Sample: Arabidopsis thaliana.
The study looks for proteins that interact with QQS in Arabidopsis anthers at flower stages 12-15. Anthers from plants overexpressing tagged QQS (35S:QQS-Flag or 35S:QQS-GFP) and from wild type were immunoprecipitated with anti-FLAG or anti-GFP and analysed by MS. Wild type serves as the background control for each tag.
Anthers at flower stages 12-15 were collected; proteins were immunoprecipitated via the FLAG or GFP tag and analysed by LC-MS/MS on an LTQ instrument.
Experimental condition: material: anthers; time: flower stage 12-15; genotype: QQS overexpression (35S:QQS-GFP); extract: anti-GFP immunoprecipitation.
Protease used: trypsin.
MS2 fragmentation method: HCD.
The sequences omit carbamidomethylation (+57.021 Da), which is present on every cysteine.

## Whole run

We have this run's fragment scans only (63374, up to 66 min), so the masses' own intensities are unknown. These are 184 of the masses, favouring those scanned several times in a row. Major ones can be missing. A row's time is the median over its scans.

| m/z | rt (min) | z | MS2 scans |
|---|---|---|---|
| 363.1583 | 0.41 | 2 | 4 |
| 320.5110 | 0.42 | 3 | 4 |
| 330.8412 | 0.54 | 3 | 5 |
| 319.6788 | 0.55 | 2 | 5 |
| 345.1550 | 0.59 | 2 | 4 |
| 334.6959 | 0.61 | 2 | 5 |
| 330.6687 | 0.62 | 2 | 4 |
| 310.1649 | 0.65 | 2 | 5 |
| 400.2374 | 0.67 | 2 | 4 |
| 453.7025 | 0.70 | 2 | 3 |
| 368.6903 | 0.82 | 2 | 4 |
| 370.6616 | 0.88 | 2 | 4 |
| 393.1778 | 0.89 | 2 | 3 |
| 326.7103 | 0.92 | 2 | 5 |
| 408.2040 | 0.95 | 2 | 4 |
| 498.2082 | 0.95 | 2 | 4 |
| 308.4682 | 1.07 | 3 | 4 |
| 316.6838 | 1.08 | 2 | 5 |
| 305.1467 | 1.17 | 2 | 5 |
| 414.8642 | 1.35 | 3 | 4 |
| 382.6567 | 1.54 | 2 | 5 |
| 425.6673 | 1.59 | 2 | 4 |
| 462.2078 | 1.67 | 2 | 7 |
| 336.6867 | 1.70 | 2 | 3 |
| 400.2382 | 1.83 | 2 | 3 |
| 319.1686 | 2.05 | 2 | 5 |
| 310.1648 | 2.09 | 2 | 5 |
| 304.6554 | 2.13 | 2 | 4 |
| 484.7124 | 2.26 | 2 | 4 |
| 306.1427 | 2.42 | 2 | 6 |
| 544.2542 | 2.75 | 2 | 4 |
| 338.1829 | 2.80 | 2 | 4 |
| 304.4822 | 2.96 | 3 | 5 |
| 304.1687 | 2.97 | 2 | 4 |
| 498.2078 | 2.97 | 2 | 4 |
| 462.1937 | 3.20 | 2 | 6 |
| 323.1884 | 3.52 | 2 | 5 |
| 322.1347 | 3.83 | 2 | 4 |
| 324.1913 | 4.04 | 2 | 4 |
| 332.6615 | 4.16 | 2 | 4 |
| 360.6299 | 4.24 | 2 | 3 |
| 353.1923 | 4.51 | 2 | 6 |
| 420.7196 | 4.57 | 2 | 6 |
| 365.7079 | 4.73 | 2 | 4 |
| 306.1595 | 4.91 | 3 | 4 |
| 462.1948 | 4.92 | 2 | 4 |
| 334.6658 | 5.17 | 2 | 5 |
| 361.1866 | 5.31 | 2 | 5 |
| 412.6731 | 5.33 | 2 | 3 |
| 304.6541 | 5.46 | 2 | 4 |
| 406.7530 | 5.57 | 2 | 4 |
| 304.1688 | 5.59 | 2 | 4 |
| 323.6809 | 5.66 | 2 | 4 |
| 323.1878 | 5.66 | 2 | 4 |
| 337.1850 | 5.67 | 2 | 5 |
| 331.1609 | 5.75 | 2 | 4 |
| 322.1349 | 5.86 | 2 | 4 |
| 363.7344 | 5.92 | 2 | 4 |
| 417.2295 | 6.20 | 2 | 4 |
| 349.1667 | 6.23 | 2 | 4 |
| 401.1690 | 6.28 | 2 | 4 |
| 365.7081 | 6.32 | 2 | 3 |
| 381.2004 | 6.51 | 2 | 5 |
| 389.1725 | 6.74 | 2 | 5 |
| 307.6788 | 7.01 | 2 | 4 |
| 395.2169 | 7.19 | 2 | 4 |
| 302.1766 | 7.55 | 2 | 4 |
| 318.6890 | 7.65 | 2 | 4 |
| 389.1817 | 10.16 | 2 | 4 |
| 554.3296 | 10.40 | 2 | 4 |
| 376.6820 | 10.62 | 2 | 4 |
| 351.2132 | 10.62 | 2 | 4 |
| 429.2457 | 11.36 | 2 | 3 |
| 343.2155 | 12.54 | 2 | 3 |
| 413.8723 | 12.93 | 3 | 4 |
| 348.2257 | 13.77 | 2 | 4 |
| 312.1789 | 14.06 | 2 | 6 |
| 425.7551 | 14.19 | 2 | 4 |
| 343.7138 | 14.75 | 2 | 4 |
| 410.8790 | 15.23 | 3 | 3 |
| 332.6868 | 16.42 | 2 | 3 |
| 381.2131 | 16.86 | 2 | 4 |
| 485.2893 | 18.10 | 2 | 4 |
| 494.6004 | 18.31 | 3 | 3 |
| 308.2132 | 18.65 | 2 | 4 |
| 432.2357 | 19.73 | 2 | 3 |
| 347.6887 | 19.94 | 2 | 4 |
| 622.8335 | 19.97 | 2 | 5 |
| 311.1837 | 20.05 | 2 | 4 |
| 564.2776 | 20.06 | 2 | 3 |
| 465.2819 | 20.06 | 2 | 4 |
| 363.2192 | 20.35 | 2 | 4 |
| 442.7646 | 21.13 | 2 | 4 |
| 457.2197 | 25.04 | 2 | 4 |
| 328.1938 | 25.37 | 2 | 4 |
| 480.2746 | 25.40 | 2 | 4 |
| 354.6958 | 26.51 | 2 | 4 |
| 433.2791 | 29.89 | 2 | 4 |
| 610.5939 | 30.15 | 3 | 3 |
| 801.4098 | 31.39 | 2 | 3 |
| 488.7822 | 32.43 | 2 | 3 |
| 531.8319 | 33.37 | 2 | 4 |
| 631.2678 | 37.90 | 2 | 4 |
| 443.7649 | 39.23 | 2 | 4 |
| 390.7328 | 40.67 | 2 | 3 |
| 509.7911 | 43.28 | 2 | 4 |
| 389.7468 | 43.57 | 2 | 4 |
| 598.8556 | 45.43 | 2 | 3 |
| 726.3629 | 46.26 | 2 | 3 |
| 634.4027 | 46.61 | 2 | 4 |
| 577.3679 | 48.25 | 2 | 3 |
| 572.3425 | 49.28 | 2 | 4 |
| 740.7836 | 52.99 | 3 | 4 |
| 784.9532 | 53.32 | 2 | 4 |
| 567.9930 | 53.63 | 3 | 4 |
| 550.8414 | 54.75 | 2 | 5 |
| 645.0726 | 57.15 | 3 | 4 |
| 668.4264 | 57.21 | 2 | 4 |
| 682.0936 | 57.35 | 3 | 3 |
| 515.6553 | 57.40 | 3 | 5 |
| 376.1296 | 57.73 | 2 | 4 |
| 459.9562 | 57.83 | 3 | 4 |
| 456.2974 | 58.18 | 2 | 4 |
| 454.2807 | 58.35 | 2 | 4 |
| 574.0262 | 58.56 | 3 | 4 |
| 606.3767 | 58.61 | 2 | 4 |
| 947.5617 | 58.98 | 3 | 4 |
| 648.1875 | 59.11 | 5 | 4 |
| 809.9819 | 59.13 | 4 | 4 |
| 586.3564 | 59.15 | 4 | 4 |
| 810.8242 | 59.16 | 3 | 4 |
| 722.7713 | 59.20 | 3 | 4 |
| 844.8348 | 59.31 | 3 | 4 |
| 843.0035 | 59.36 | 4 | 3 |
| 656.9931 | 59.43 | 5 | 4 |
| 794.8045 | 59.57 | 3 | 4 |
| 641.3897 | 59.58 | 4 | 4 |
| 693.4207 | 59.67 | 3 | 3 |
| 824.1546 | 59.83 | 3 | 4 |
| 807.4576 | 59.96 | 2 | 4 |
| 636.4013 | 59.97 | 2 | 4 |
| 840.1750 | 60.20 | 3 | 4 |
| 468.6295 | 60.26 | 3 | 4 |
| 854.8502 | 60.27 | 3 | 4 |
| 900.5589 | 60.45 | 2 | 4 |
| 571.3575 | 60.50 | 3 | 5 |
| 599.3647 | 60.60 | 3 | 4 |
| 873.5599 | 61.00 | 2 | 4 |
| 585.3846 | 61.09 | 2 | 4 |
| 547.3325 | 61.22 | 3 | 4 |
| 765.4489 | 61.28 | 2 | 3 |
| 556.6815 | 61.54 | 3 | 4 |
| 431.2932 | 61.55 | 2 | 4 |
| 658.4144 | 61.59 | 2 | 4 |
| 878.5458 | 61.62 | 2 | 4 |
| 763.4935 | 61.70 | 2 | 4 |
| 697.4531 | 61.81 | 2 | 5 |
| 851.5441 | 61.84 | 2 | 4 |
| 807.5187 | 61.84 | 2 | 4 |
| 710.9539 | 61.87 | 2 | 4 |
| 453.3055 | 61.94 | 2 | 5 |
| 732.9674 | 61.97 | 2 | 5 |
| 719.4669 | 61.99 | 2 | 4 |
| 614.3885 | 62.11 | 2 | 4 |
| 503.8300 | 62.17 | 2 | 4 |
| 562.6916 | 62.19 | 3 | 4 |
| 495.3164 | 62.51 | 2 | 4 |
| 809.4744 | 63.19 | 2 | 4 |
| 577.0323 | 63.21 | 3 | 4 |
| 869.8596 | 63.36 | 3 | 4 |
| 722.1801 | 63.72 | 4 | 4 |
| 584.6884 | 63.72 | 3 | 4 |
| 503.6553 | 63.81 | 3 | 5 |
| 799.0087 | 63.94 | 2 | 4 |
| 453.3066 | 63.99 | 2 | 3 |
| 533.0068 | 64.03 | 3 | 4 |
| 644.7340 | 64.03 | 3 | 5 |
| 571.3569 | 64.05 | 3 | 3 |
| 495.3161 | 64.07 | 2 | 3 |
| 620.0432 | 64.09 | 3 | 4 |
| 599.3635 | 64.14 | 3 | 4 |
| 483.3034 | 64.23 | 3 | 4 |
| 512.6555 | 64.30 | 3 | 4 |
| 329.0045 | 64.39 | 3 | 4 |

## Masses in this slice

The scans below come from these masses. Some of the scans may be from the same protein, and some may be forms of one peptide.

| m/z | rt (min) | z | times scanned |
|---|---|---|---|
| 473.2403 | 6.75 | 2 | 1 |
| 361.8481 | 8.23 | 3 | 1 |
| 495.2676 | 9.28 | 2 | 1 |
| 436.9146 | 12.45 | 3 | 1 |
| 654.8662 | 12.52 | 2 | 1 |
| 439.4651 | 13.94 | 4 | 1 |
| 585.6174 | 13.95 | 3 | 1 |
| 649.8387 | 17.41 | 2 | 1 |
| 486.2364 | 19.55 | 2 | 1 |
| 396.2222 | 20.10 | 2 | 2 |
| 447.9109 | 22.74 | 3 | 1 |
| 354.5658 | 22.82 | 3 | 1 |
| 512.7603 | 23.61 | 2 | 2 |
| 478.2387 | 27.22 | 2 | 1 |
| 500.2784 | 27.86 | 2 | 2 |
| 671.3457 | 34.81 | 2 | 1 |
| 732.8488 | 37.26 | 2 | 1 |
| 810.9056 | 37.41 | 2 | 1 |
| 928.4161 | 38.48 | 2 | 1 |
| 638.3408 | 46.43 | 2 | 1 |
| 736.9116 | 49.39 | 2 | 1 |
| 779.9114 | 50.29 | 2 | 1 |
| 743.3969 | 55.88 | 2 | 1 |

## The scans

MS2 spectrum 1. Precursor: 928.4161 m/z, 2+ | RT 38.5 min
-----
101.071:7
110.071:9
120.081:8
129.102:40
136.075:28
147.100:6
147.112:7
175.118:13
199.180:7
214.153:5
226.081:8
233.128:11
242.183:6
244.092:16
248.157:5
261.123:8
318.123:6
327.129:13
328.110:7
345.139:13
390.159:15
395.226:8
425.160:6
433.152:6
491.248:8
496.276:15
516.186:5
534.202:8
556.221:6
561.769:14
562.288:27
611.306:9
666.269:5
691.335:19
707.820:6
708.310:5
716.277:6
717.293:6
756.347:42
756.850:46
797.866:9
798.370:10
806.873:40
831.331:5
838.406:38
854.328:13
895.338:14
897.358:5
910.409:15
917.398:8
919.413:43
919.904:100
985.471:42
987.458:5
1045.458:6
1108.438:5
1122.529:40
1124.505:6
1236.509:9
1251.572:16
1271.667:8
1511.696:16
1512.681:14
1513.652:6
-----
Explained peaks: [(101.071, "a1"), (110.071, "immonium H"), (120.081, "immonium F"), (136.075, "immonium Y"), (175.118, "y1"), (226.081, "b2-18"), (233.128, "internal PY-28"), (244.092, "b2"), (261.123, "internal PY"), (327.129, "b3-18"), (328.110, "b3-17"), (345.139, "b3"), (561.769, "y9(2+)"), (562.288, "y5"), (691.335, "y6"), (707.820, "y11(2+)"), (756.347, "y12(2+)"), (756.850, "y12(2+) isotope"), (797.866, "y13-18(2+)"), (798.370, "y13-18(2+) isotope"), (806.873, "y13(2+)"), (838.406, "y7"), (854.328, "b7-17"), (919.413, "precursor-18(2+)"), (919.904, "precursor-17(2+)"), (985.471, "y8"), (1122.529, "y9"), (1251.572, "y10"), (1511.696, "y12")]
Top hit: QDTPYEHFFEATNTR
Estimated probability: 99%
Source protein: T19F6.7 protein (T19F6.7, O22978)

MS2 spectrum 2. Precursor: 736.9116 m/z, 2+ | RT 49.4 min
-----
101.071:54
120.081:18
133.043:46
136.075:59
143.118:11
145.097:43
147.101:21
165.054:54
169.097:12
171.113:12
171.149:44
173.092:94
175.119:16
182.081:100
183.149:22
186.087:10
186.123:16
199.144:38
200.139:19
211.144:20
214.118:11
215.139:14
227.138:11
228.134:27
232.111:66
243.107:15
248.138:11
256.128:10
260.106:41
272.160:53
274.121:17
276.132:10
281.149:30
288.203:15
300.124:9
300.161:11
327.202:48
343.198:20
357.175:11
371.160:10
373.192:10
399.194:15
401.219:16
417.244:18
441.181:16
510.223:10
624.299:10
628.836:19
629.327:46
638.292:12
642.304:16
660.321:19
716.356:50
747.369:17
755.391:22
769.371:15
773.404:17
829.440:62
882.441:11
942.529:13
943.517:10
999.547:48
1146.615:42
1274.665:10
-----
Explained peaks: [(101.071, "immonium Q"), (120.081, "immonium F"), (171.149, "a2"), (175.119, "y1"), (199.144, "b2"), (288.203, "y2"), (327.202, "b3"), (417.244, "y3"), (628.836, "y11-18(2+)"), (629.327, "y5"), (716.356, "y6"), (829.440, "y7"), (942.529, "y8"), (999.547, "y9"), (1146.615, "y10"), (1274.665, "y11")]
Top hit: VVQFGILSPDEIR
Estimated probability: 99%
Source protein: DNA-directed RNA polymerase II subunit RPB1 (NRPB1, P18616)

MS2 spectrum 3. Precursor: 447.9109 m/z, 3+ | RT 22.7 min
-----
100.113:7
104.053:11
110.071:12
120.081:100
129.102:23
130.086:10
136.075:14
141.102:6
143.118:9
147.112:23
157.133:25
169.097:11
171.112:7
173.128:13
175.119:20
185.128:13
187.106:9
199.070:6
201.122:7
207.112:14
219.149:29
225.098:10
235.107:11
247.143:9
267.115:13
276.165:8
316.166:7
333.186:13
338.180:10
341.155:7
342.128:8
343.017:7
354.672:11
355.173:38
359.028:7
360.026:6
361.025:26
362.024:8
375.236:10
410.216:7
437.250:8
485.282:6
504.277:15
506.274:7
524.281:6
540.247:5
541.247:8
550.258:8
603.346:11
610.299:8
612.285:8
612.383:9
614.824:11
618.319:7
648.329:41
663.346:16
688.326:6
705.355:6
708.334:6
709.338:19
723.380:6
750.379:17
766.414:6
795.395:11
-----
Explained peaks: [(110.071, "immonium H"), (175.119, "y1"), (225.098, "b2"), (338.180, "b3"), (375.236, "y3"), (437.250, "b4"), (504.277, "y4"), (506.274, "b5-18"), (524.281, "b5"), (618.319, "y5"), (688.326, "y6-17"), (705.355, "y6")]
Top hit: SHLVSLSNESLR
Estimated probability: 90%
Source protein: Ubiquitin carboxyl-terminal hydrolase 24 (UBP24, Q9FPS3)

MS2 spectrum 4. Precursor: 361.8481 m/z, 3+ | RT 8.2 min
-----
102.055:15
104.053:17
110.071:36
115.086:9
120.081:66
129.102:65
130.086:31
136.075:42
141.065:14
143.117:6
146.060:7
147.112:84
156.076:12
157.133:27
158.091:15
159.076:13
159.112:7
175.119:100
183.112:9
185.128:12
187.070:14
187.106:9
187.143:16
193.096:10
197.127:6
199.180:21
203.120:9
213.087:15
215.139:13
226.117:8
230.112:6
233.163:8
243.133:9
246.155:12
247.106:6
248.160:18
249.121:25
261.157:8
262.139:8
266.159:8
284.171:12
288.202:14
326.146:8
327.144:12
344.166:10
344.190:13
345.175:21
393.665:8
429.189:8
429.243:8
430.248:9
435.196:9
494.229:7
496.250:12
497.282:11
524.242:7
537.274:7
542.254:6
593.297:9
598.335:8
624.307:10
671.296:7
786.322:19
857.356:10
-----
Explained peaks: [(102.055, "immonium E"), (110.071, "immonium H"), (129.102, "y1-18"), (130.086, "y1-17"), (147.112, "y1"), (199.180, "a2"), (266.159, "y2-18"), (284.171, "y2"), (327.144, "y5-18(2+)"), (393.665, "y6(2+)"), (524.242, "y4-18"), (542.254, "y4"), (671.296, "y5"), (786.322, "y6"), (857.356, "y7")]
Top hit: ILADEEEHK
Estimated probability: 99%
Source protein: DNA-directed RNA polymerase II subunit RPB1 (NRPB1, P18616)

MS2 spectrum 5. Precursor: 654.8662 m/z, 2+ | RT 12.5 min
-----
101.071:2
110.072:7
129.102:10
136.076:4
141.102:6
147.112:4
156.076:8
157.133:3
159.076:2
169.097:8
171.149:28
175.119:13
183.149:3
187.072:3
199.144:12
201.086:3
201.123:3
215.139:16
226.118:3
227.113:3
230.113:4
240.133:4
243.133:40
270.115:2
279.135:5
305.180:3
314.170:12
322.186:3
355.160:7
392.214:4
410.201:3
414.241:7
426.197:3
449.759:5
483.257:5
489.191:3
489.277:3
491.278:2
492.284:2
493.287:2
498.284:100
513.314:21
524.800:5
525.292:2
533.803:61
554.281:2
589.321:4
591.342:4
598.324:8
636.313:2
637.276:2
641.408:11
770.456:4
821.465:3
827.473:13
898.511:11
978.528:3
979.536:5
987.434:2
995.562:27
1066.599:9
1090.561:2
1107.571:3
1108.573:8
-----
Explained peaks: [(141.102, "internal AP-28"), (159.076, "internal GE-28"), (169.097, "internal AP"), (175.119, "y1"), (187.072, "internal GE"), (201.086, "internal EA"), (215.139, "a2"), (226.118, "internal PAG"), (240.133, "internal APA"), (243.133, "b2"), (314.170, "b3"), (355.160, "internal PAGE"), (414.241, "y8(2+)"), (449.759, "y9(2+)"), (483.257, "internal PAGEK"), (489.277, "y10-18(2+)"), (498.284, "y10(2+)"), (513.314, "y5"), (524.800, "y11-18(2+)"), (525.292, "y11-17(2+)"), (533.803, "y11(2+)"), (589.321, "y12-18(2+)"), (598.324, "y12(2+)"), (641.408, "y6"), (770.456, "y7"), (827.473, "y8"), (898.511, "y9"), (978.528, "y10-17"), (995.562, "y10"), (1066.599, "y11")]
Top hit: IEAPAGEKPAAVR
Estimated probability: 99%
Source protein: Small ribosomal subunit protein uS19y (RPS15C, Q9FY65)

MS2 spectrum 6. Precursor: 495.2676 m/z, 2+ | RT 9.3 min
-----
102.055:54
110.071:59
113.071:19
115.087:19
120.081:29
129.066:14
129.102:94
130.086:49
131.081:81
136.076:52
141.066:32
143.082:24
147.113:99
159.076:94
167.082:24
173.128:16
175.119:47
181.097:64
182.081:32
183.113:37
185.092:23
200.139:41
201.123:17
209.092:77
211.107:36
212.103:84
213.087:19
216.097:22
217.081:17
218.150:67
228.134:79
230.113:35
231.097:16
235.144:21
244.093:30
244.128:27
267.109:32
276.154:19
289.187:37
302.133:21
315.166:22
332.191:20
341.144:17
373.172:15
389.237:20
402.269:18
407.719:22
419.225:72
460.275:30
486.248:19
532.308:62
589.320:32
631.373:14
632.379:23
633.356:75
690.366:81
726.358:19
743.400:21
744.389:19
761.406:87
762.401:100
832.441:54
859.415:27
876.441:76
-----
Explained peaks: [(102.055, "immonium E"), (129.102, "y1-18"), (130.086, "y1-17"), (147.113, "y1"), (200.139, "a2"), (201.123, "y2-17"), (211.107, "b2-17"), (218.150, "y2"), (228.134, "b2"), (315.166, "y3-17"), (332.191, "y3"), (419.225, "y4"), (532.308, "y5"), (633.356, "y6"), (744.389, "y7-18"), (762.401, "y7"), (859.415, "y8-17"), (876.441, "y8")]
Top hit: INETISNAK
Estimated probability: 99%
Source protein: DNA-directed RNA polymerase II subunit RPB1 (NRPB1, P18616)
Probable second peptide in the scan: ASAATEAIEK (2+, m/z 495.76): b2 159.076, b3 230.113, y2 276.154, y3 389.237, y4 460.275, y5 589.320, y6 690.366, y7 761.406, y8 832.441

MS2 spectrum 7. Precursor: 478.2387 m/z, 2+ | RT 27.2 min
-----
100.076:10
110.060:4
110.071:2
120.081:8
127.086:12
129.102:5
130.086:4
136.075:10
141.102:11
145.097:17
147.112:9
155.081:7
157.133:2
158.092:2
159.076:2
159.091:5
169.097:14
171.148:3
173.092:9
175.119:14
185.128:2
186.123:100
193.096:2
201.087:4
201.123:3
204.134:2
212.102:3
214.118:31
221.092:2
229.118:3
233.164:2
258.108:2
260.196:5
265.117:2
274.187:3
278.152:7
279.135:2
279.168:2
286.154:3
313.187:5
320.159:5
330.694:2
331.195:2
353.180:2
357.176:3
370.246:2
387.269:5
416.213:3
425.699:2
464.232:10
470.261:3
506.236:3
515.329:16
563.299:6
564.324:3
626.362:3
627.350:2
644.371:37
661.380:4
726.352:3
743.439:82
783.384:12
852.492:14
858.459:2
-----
Explained peaks: [(129.102, "y1-18"), (130.086, "y1-17"), (136.075, "immonium Y"), (145.097, "a2"), (147.112, "y1"), (155.081, "b2-18"), (159.091, "immonium W"), (173.092, "b2"), (212.102, "b3-18"), (278.152, "y2"), (464.232, "y3"), (563.299, "y4"), (783.384, "y6")]
Top hit: ATGYVWMK
Estimated probability: 99%
Source protein: T19F6.7 protein (T19F6.7, O22978)
Probable second peptide in the scan: NVVEQLVR (2+, m/z 478.78): y1 175.119, b2 214.118, y2 274.187, b3 313.187, y3 387.269, y4 515.329, y5 644.371, y6 743.439

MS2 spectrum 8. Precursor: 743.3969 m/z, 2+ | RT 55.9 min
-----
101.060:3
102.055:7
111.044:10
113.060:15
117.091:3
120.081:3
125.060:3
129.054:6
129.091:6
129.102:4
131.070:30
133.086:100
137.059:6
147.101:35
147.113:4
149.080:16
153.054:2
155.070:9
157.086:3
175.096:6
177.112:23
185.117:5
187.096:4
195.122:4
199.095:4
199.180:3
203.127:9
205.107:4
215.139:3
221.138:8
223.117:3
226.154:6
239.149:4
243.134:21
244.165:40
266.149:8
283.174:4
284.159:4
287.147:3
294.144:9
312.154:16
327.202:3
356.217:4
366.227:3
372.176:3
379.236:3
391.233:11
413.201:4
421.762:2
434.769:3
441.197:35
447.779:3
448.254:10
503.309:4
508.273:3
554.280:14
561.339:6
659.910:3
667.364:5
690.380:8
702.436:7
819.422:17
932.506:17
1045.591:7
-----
Explained peaks: [(102.055, "immonium E"), (120.081, "immonium F"), (129.102, "y1-18"), (147.113, "y1"), (226.154, "y2-18"), (244.165, "y2"), (284.159, "a3"), (294.144, "b3-18"), (312.154, "b3"), (356.217, "internal LEL"), (372.176, "internal LEE"), (391.233, "y3"), (413.201, "a4"), (441.197, "b4"), (448.254, "y4"), (554.280, "b5"), (561.339, "y5"), (667.364, "b6"), (690.380, "y6"), (819.422, "y7"), (932.506, "y8"), (1045.591, "y9")]
Top hit: [Gln->pyro-Glu]-QSLELLEELGFPK
Estimated probability: 99%
Source protein: T19F6.7 protein (T19F6.7, O22978)

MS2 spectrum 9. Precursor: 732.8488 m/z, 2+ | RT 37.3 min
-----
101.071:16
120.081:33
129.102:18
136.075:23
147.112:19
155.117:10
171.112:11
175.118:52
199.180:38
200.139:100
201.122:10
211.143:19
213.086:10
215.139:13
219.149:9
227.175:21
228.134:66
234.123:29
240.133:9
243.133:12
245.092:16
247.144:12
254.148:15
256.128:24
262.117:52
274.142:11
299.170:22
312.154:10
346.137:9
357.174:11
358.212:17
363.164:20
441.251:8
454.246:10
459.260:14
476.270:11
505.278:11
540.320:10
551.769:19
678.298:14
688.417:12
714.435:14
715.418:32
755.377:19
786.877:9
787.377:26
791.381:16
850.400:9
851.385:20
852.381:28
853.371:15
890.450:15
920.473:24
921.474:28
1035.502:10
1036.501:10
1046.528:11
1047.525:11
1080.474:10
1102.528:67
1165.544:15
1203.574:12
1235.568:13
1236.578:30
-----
Explained peaks: [(120.081, "immonium F"), (175.118, "y1"), (234.123, "a2"), (245.092, "b2-17"), (262.117, "b2"), (312.154, "internal PDV"), (346.137, "b3-17"), (363.164, "b3"), (551.769, "y10(2+)"), (678.298, "y6"), (791.381, "y7"), (890.450, "y8"), (1102.528, "y10"), (1203.574, "y11")]
Top hit: NFTPDVLNNMSGR
Estimated probability: 99%
Source protein: Ubiquitin carboxyl-terminal hydrolase 24 (UBP24, Q9FPS3)

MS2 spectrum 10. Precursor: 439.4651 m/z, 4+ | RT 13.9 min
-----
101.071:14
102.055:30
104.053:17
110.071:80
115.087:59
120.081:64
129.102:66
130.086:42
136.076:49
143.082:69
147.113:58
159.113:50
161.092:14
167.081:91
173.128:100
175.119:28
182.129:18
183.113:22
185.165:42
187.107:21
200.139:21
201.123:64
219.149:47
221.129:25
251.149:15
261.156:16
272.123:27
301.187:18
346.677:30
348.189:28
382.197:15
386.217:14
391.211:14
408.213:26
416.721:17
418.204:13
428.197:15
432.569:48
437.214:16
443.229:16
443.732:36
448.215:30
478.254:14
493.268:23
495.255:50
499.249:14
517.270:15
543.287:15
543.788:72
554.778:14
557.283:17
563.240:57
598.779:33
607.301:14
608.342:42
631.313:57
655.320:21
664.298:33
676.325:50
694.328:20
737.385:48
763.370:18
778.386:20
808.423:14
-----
Explained peaks: [(101.071, "a1"), (102.055, "immonium E"), (104.053, "immonium M"), (110.071, "immonium H"), (129.102, "y1-18"), (130.086, "y1-17"), (147.113, "y1"), (428.197, "b4-18"), (437.214, "y11(3+)"), (478.254, "y4"), (499.249, "y13(3+)"), (598.779, "y10(2+)"), (607.301, "y5"), (655.320, "y11(2+)"), (676.325, "y6-18"), (694.328, "y6"), (778.386, "b7-17")]
Top hit: QMSVIHVEHSETTEK
Estimated probability: 99%
Source protein: DNA-directed RNA polymerase II subunit RPB1 (NRPB1, P18616)
Probable second peptide in the scan: AAEIFSNK (2+, m/z 440.23): b2 143.082, y2 261.156, b3 272.123, y3 348.189, y4 495.255, y5 608.342, y6 737.385, y7 808.423

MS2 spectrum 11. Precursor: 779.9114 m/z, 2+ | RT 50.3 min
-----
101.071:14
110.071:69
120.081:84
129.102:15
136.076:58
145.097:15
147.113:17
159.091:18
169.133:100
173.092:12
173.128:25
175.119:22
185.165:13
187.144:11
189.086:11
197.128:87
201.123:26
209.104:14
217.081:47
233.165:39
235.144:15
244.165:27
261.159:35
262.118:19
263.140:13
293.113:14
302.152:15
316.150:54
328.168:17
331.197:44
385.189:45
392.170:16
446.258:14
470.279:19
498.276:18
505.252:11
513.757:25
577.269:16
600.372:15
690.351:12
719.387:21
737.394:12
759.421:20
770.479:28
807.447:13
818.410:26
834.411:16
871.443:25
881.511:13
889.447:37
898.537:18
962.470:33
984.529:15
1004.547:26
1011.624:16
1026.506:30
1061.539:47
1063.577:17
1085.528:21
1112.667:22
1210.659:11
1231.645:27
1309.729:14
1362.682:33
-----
Explained peaks: [(101.071, "immonium Q"), (169.133, "a2"), (175.119, "y1"), (197.128, "b2"), (302.152, "internal MGI"), (328.168, "b3"), (385.189, "b4"), (392.170, "y3"), (470.279, "a5"), (498.276, "b5"), (505.252, "y4"), (719.387, "y6"), (834.411, "y7"), (962.470, "y8"), (1061.539, "y9"), (1231.645, "y11"), (1362.682, "y12")]
Top hit: PVMGIVQDTLLGCR
Estimated probability: 99%
Source protein: DNA-directed RNA polymerase II subunit RPB1 (NRPB1, P18616)

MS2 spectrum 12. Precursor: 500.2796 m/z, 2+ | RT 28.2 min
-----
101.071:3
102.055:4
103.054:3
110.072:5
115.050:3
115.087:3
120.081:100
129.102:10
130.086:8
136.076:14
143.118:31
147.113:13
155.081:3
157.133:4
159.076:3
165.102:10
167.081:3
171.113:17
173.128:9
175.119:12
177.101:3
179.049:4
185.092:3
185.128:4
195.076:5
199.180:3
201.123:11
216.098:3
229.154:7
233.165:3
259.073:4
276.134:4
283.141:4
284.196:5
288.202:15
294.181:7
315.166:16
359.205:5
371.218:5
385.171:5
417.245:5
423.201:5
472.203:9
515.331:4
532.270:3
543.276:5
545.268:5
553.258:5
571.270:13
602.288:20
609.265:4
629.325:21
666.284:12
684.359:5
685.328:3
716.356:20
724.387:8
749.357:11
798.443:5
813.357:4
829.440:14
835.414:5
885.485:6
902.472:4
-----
Against scan 2, the neutral mass is about 473.26 Da lighter. Recurring here: scan 2's y1, y2, y3, y5, y6 and y7.
Explained peaks: [(102.055, "immonium E"), (143.118, "a2"), (171.113, "b2"), (175.119, "y1"), (284.196, "b3"), (288.202, "y2"), (315.166, "y5(2+)"), (417.245, "y3"), (532.270, "y4"), (629.325, "y5"), (716.356, "y6"), (829.440, "y7")]
Top hit: GILSPDEIR
Estimated probability: 99%
Source protein: DNA-directed RNA polymerase II subunit RPB1 (NRPB1, P18616)

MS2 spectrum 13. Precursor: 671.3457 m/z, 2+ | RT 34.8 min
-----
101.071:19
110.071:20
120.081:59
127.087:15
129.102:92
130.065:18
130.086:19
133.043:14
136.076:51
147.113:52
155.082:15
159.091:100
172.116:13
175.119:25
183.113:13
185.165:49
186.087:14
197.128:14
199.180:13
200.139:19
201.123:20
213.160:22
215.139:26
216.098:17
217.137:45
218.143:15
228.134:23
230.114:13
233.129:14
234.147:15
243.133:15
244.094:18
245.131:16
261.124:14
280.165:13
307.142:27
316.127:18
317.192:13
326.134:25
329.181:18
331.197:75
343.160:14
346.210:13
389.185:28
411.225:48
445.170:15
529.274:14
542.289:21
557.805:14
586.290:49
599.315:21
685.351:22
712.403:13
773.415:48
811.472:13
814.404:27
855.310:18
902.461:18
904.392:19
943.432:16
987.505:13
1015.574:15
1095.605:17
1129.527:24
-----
Explained peaks: [(159.091, "immonium W"), (175.119, "y1"), (185.165, "a2"), (213.160, "b2"), (317.192, "y3"), (445.170, "internal WEE"), (529.274, "y5"), (586.290, "y6"), (685.351, "y7"), (814.404, "y8"), (943.432, "y9"), (1129.527, "y10")]
Top hit: VIWEEVGPDAAR
Estimated probability: 99%
Source protein: DNA-directed RNA polymerase II subunit RPB1 (NRPB1, P18616)

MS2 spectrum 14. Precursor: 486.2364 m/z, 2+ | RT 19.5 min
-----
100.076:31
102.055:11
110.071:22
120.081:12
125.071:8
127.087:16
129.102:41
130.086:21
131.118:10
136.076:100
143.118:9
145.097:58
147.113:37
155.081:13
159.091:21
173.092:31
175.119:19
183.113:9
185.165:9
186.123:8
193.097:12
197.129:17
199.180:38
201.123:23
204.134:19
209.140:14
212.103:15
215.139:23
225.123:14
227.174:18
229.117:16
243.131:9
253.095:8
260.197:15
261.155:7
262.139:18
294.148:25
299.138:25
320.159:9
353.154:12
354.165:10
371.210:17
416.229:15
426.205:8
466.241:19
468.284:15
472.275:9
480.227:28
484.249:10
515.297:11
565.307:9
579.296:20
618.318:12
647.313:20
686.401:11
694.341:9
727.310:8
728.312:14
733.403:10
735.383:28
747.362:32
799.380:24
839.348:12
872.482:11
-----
Relative to scan 7, this peptide measures about 16.00 Da heavier. Recurring here: scan 7's b2 and y1. Shifted by that mass: that scan's y2 to 294.148, y3 to 480.227, y4 to 579.296, y6 to 799.380.
Explained peaks: [(129.102, "y1-18"), (130.086, "y1-17"), (136.076, "immonium Y"), (145.097, "a2"), (147.113, "y1"), (155.081, "b2-18"), (159.091, "immonium W"), (173.092, "b2"), (212.103, "b3-18"), (294.148, "y2"), (320.159, "internal GYV"), (416.229, "y3-64"), (480.227, "y3"), (515.297, "y4-64"), (579.296, "y4"), (735.383, "y6-64"), (799.380, "y6")]
Top hit: ATGYVWM[Oxidation]K
Estimated probability: 99%
Source protein: T19F6.7 protein (T19F6.7, O22978)

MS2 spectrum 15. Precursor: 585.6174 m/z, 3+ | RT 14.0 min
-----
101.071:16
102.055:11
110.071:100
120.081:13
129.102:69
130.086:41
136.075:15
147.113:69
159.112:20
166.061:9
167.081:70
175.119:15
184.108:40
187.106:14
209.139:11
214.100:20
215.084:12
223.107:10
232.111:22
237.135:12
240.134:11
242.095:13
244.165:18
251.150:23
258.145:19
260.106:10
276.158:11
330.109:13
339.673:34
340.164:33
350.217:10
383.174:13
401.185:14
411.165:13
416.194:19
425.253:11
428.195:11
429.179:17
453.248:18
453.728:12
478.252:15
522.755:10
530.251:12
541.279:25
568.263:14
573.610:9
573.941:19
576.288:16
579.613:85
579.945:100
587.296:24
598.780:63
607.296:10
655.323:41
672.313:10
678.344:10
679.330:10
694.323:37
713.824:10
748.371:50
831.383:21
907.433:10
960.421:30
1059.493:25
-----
The same neutral mass as scan 10, at another charge and at about the same time. Recurring here: scan 10's y1, y4, y5, y6, y10(2+) and y11(2+).
Explained peaks: [(101.071, "a1"), (102.055, "immonium E"), (110.071, "immonium H"), (129.102, "y1-18"), (130.086, "y1-17"), (147.113, "y1"), (159.112, "internal SV-28"), (187.106, "internal SV"), (209.139, "internal HV-28"), (232.111, "a2"), (237.135, "internal HV"), (242.095, "b2-18"), (251.150, "internal IH"), (258.145, "y2-18"), (260.106, "b2"), (276.158, "y2"), (330.109, "b3-17"), (339.673, "b6-18(2+)"), (340.164, "b6-17(2+)"), (350.217, "internal VIH"), (416.194, "y7(2+)"), (428.195, "b4-18"), (429.179, "b4-17"), (453.728, "b8-18(2+)"), (478.252, "y4"), (522.755, "b9-17(2+)"), (530.251, "y9(2+)"), (541.279, "b5-18"), (579.613, "precursor-18(3+)"), (579.945, "precursor-17(3+)"), (598.780, "y10(2+)"), (607.296, "y5"), (655.323, "y11(2+)"), (678.344, "b6-18"), (679.330, "b6-17"), (694.323, "y6"), (748.371, "y13(2+)"), (831.383, "y7"), (907.433, "b8-17"), (960.421, "y8"), (1059.493, "y9")]
Top hit: QMSVIHVEHSETTEK
Estimated probability: 99%
Source protein: DNA-directed RNA polymerase II subunit RPB1 (NRPB1, P18616)

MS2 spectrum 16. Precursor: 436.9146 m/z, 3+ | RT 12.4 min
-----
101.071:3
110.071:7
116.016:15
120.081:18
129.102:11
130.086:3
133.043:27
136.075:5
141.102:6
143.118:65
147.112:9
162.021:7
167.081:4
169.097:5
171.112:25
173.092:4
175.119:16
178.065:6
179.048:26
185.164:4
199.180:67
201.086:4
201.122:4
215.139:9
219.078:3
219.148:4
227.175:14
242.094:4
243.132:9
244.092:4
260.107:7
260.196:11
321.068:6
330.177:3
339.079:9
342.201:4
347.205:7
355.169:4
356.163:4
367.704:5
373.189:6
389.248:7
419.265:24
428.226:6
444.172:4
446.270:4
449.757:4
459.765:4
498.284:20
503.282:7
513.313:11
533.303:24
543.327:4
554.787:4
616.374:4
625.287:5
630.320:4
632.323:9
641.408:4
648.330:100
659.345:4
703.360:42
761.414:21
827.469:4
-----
Same neutral mass as scan 5, in a different charge state and at about the same time. The peaks in common include scan 5's b2, y1, y5, y6, y8, y9(2+) and y10(2+).
Explained peaks: [(175.119, "y1"), (215.139, "a2"), (243.132, "b2"), (449.757, "y9(2+)"), (498.284, "y10(2+)"), (513.313, "y5"), (641.408, "y6"), (827.469, "y8")]
Top hit: IEAPAGEKPAAVR
Estimated probability: 90%
Source protein: Small ribosomal subunit protein uS19y (RPS15C, Q9FY65)

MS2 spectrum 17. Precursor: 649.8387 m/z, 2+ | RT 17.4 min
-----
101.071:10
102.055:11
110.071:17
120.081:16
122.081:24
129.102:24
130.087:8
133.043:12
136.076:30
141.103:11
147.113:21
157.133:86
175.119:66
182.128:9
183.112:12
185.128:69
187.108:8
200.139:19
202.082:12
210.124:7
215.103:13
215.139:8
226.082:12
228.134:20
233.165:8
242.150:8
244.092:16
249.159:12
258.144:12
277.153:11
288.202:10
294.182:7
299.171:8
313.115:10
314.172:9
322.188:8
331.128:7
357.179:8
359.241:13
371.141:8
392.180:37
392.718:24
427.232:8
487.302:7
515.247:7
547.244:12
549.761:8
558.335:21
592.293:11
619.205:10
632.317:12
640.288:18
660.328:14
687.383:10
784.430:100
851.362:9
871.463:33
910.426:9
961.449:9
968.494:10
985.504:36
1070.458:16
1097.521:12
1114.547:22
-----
Explained peaks: [(101.071, "immonium Q"), (102.055, "immonium E"), (157.133, "a2"), (175.119, "y1"), (185.128, "b2"), (202.082, "internal NS"), (226.082, "internal EN-18"), (244.092, "internal EN"), (288.202, "y2"), (314.172, "b3"), (357.179, "internal LEN"), (359.241, "y3"), (392.718, "y7(2+)"), (427.232, "y8-18(2+)"), (487.302, "y4"), (515.247, "b5"), (558.335, "y5"), (687.383, "y6"), (784.430, "y7"), (871.463, "y8"), (985.504, "y9"), (1097.521, "y10-17"), (1114.547, "y10")]
Top hit: ALENSPEAQAIR
Estimated probability: 99%
Source protein: DNA mismatch repair protein (T12C14_150, Q9LZP5)

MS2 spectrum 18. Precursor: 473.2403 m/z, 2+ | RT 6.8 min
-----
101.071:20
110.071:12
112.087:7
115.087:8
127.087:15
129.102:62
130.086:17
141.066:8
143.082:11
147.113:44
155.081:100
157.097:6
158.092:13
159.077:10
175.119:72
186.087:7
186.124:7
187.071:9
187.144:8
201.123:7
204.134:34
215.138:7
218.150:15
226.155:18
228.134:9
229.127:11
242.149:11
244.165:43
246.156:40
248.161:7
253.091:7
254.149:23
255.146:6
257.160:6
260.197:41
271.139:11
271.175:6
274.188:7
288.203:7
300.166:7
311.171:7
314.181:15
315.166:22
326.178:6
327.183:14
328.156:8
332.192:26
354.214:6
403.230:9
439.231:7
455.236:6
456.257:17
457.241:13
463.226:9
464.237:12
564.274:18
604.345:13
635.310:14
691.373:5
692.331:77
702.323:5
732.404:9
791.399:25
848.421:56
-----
Explained peaks: [(112.087, "immonium R-17"), (127.087, "a2"), (155.081, "b2"), (158.092, "y1-17"), (175.119, "y1"), (226.155, "a3"), (228.134, "internal VGA"), (254.149, "b3"), (311.171, "b4"), (463.226, "y4"), (464.237, "precursor-18(2+)"), (564.274, "y5"), (635.310, "y6"), (692.331, "y7"), (791.399, "y8"), (848.421, "y9")]
Top hit: PGVGATNSSR
Estimated probability: 99%
Source protein: Small ribosomal subunit protein uS19y (RPS15C, Q9FY65) (or a close relative)

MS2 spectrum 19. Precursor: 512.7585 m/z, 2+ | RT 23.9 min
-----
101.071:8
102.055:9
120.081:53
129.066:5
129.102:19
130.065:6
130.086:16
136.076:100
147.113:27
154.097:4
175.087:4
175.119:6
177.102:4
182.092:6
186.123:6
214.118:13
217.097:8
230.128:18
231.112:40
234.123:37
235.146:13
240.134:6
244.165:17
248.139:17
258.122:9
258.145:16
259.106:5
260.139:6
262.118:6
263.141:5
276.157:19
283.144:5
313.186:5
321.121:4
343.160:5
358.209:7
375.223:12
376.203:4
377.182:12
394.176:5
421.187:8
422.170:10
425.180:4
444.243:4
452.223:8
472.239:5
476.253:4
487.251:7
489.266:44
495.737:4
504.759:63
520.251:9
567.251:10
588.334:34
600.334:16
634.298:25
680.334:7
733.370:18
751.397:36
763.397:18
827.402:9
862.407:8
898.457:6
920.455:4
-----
Explained peaks: [(102.055, "immonium E"), (120.081, "immonium F"), (129.102, "y1-18"), (130.086, "y1-17"), (136.076, "immonium Y"), (147.113, "y1"), (234.123, "a2"), (244.165, "y2"), (262.118, "b2"), (358.209, "y3"), (425.180, "b3"), (487.251, "y4"), (520.251, "b4-18"), (600.334, "y5"), (763.397, "y6")]
Top hit: NFYLENPK
Estimated probability: 99%
Source protein: T19F6.7 protein (T19F6.7, O22978)

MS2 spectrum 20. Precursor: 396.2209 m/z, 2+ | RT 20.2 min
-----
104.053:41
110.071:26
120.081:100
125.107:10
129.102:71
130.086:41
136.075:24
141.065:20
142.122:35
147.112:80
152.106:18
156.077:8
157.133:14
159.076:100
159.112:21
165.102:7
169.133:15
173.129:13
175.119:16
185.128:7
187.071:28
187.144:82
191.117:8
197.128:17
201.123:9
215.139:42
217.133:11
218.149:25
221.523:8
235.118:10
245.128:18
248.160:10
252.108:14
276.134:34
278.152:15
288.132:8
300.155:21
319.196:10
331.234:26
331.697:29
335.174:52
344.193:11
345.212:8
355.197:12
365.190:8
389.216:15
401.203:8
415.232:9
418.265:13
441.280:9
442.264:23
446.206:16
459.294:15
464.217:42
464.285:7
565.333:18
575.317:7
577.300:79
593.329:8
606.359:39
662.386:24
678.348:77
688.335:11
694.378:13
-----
Explained peaks: [(104.053, "immonium M"), (129.102, "y1-18"), (130.086, "y1-17"), (147.112, "y1"), (187.144, "a2"), (197.128, "b2-18"), (215.139, "b2"), (278.152, "y2"), (300.155, "internal IEG"), (335.174, "y3"), (401.203, "internal TIEG"), (446.206, "y4-18"), (464.217, "y4"), (577.300, "y5"), (678.348, "y6")]
Top hit: LTIEGMK
Estimated probability: 99%
Source protein: DNA-directed RNA polymerase II subunit RPB1 (NRPB1, P18616)

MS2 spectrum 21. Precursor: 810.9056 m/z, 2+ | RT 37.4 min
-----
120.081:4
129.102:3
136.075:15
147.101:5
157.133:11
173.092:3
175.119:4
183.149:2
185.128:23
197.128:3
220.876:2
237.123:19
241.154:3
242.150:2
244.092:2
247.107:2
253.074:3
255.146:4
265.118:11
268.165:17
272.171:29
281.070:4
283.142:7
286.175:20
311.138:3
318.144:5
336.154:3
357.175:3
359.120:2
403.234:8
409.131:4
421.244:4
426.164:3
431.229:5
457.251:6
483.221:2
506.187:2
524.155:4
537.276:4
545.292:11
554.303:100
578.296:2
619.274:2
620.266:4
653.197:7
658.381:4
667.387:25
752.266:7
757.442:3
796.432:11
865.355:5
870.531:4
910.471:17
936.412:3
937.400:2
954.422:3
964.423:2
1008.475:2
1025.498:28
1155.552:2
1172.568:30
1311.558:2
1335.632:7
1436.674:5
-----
Explained peaks: [(120.081, "immonium F"), (136.075, "immonium Y"), (157.133, "a2"), (173.092, "internal AT"), (175.119, "y1"), (185.128, "b2"), (237.123, "internal TY-28"), (244.092, "internal NE"), (247.107, "internal TY-18"), (255.146, "y2-17"), (265.118, "internal TY"), (268.165, "b3-18"), (272.171, "y2"), (283.142, "internal PGQ"), (286.175, "b3"), (311.138, "internal YF"), (318.144, "internal ATY-18"), (336.154, "internal ATY"), (357.175, "internal NEL"), (359.120, "internal DNE"), (426.164, "internal YFD"), (431.229, "b4-18"), (457.251, "y4"), (483.221, "internal ATYF"), (506.187, "internal FDNE"), (537.276, "y5-17"), (554.303, "y5"), (578.296, "b5-18"), (667.387, "y6"), (796.432, "y7"), (910.471, "y8"), (936.412, "b8-18"), (937.400, "b8-17"), (954.422, "b8"), (1008.475, "y9-17"), (1025.498, "y9"), (1172.568, "y10"), (1335.632, "y11"), (1436.674, "y12")]
Top hit: IATYFDNELPGQPR
Estimated probability: 99%
Source protein: DNA-directed RNA polymerase II subunit RPB1 (NRPB1, P18616)

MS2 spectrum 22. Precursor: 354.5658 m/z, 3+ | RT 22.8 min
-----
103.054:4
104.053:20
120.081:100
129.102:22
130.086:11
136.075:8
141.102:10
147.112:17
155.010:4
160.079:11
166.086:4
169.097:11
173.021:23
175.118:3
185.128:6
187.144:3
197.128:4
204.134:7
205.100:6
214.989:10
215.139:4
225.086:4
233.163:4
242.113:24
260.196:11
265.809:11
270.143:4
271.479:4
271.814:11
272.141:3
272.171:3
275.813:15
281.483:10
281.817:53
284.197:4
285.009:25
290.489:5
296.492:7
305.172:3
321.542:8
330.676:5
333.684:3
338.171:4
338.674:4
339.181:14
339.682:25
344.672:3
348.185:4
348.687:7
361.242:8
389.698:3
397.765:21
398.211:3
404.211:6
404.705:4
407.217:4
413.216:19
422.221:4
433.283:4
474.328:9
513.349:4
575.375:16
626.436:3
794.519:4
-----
Explained peaks: [(175.118, "y1"), (197.128, "b2"), (272.171, "y2"), (321.542, "y9(3+)"), (397.765, "y7(2+)"), (433.283, "y8(2+)"), (513.349, "y4"), (626.436, "y5"), (794.519, "y7")]
Top hit: VPAPAILKPR
Estimated probability: 70%
Source protein: DNA-directed RNA polymerase II subunit RPB1 (NRPB1, P18616), if the peptide is right

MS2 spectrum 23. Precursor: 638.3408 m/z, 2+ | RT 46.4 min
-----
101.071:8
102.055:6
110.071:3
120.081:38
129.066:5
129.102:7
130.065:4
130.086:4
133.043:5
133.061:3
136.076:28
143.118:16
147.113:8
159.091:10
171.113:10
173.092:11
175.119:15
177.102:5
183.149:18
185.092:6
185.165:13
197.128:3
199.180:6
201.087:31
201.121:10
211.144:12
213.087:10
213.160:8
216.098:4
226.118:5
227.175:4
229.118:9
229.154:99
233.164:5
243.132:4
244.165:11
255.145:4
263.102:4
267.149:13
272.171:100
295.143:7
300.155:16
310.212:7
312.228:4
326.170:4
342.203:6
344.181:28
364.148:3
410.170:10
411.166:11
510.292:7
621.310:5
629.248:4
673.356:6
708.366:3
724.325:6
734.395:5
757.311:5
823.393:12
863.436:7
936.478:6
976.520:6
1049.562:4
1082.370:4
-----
Explained peaks: [(102.055, "immonium E"), (129.102, "y1-18"), (130.086, "y1-17"), (147.113, "y1"), (173.092, "a2"), (201.087, "b2"), (244.165, "y2"), (300.155, "b3"), (621.310, "y5"), (734.395, "y6"), (863.436, "y7"), (976.520, "y8")]
Top hit: AEVLELMM[Oxidation]VPK
Estimated probability: 55%
Competing matches: AEVLELM[Oxidation]MVPK (prob. 35%)
Source protein: DNA-directed RNA polymerase II subunit RPB1 (NRPB1, P18616)

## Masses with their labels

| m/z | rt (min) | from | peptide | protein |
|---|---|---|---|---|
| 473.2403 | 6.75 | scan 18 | PGVGATNSSR | RPS15C (or a close relative) |
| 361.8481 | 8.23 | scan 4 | ILADEEEHK | NRPB1 |
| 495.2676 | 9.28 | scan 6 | INETISNAK | NRPB1 |
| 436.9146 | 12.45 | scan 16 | IEAPAGEKPAAVR | RPS15C |
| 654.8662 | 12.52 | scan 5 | IEAPAGEKPAAVR | RPS15C |
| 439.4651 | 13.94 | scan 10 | QMSVIHVEHSETTEK | NRPB1 |
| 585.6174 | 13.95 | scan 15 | QMSVIHVEHSETTEK | NRPB1 |
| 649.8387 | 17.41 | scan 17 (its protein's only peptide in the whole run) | ALENSPEAQAIR | DNA mismatch repair protein (Q9LZP5) (rests on one peptide) |
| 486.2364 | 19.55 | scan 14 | ATGYVWM[Oxidation]K | T19F6.7 |
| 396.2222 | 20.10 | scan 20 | LTIEGMK | NRPB1 |
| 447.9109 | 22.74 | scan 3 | SHLVSLSNESLR | UBP24 |
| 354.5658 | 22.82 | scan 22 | VPAPAILKPR (uncertain) | NRPB1, if the peptide is right |
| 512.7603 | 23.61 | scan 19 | NFYLENPK | T19F6.7 |
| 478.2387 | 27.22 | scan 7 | ATGYVWMK | T19F6.7 |
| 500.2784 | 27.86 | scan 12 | GILSPDEIR | NRPB1 |
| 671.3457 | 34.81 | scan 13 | VIWEEVGPDAAR | NRPB1 |
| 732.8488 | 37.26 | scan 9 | NFTPDVLNNMSGR | UBP24 |
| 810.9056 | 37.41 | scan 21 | IATYFDNELPGQPR | NRPB1 |
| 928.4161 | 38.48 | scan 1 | QDTPYEHFFEATNTR | T19F6.7 |
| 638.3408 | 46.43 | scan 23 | AEVLELMM[Oxidation]VPK (site uncertain) | NRPB1 |
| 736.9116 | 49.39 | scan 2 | VVQFGILSPDEIR | NRPB1 |
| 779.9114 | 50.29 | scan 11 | PVMGIVQDTLLGCR | NRPB1 |
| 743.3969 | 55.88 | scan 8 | [Gln->pyro-Glu]-QSLELLEELGFPK | T19F6.7 |

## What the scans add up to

- Scans 1, 7, 8, 14 and 19: 4 peptides of T19F6.7 protein (T19F6.7, O22978). These scans cover residues 28-40, 56-78 and 149-156 of its 157 residues.
- Scans 2, 4, 6, 10, 11, 12, 13, 15, 20, 21 and 23: 10 peptides of DNA-directed RNA polymerase II subunit RPB1 (NRPB1, P18616). These scans cover residues 17-44, 112-120, 179-185, 311-324, 513-523, 533-546, 651-662 and 698-706 of its 1839 residues. Scan 22 may belong here too.
- Scans 3 and 9: 2 peptides of Ubiquitin carboxyl-terminal hydrolase 24 (UBP24, Q9FPS3). These scans cover residues 283-295 and 481-492 of its 551 residues.
- Scans 5, 16 and 18: 2 peptides of Small ribosomal subunit protein uS19y (RPS15C, Q9FY65). These scans cover residues 70-82 and 136-145 of its 150 residues. 1 of the peptides could also come from a close relative.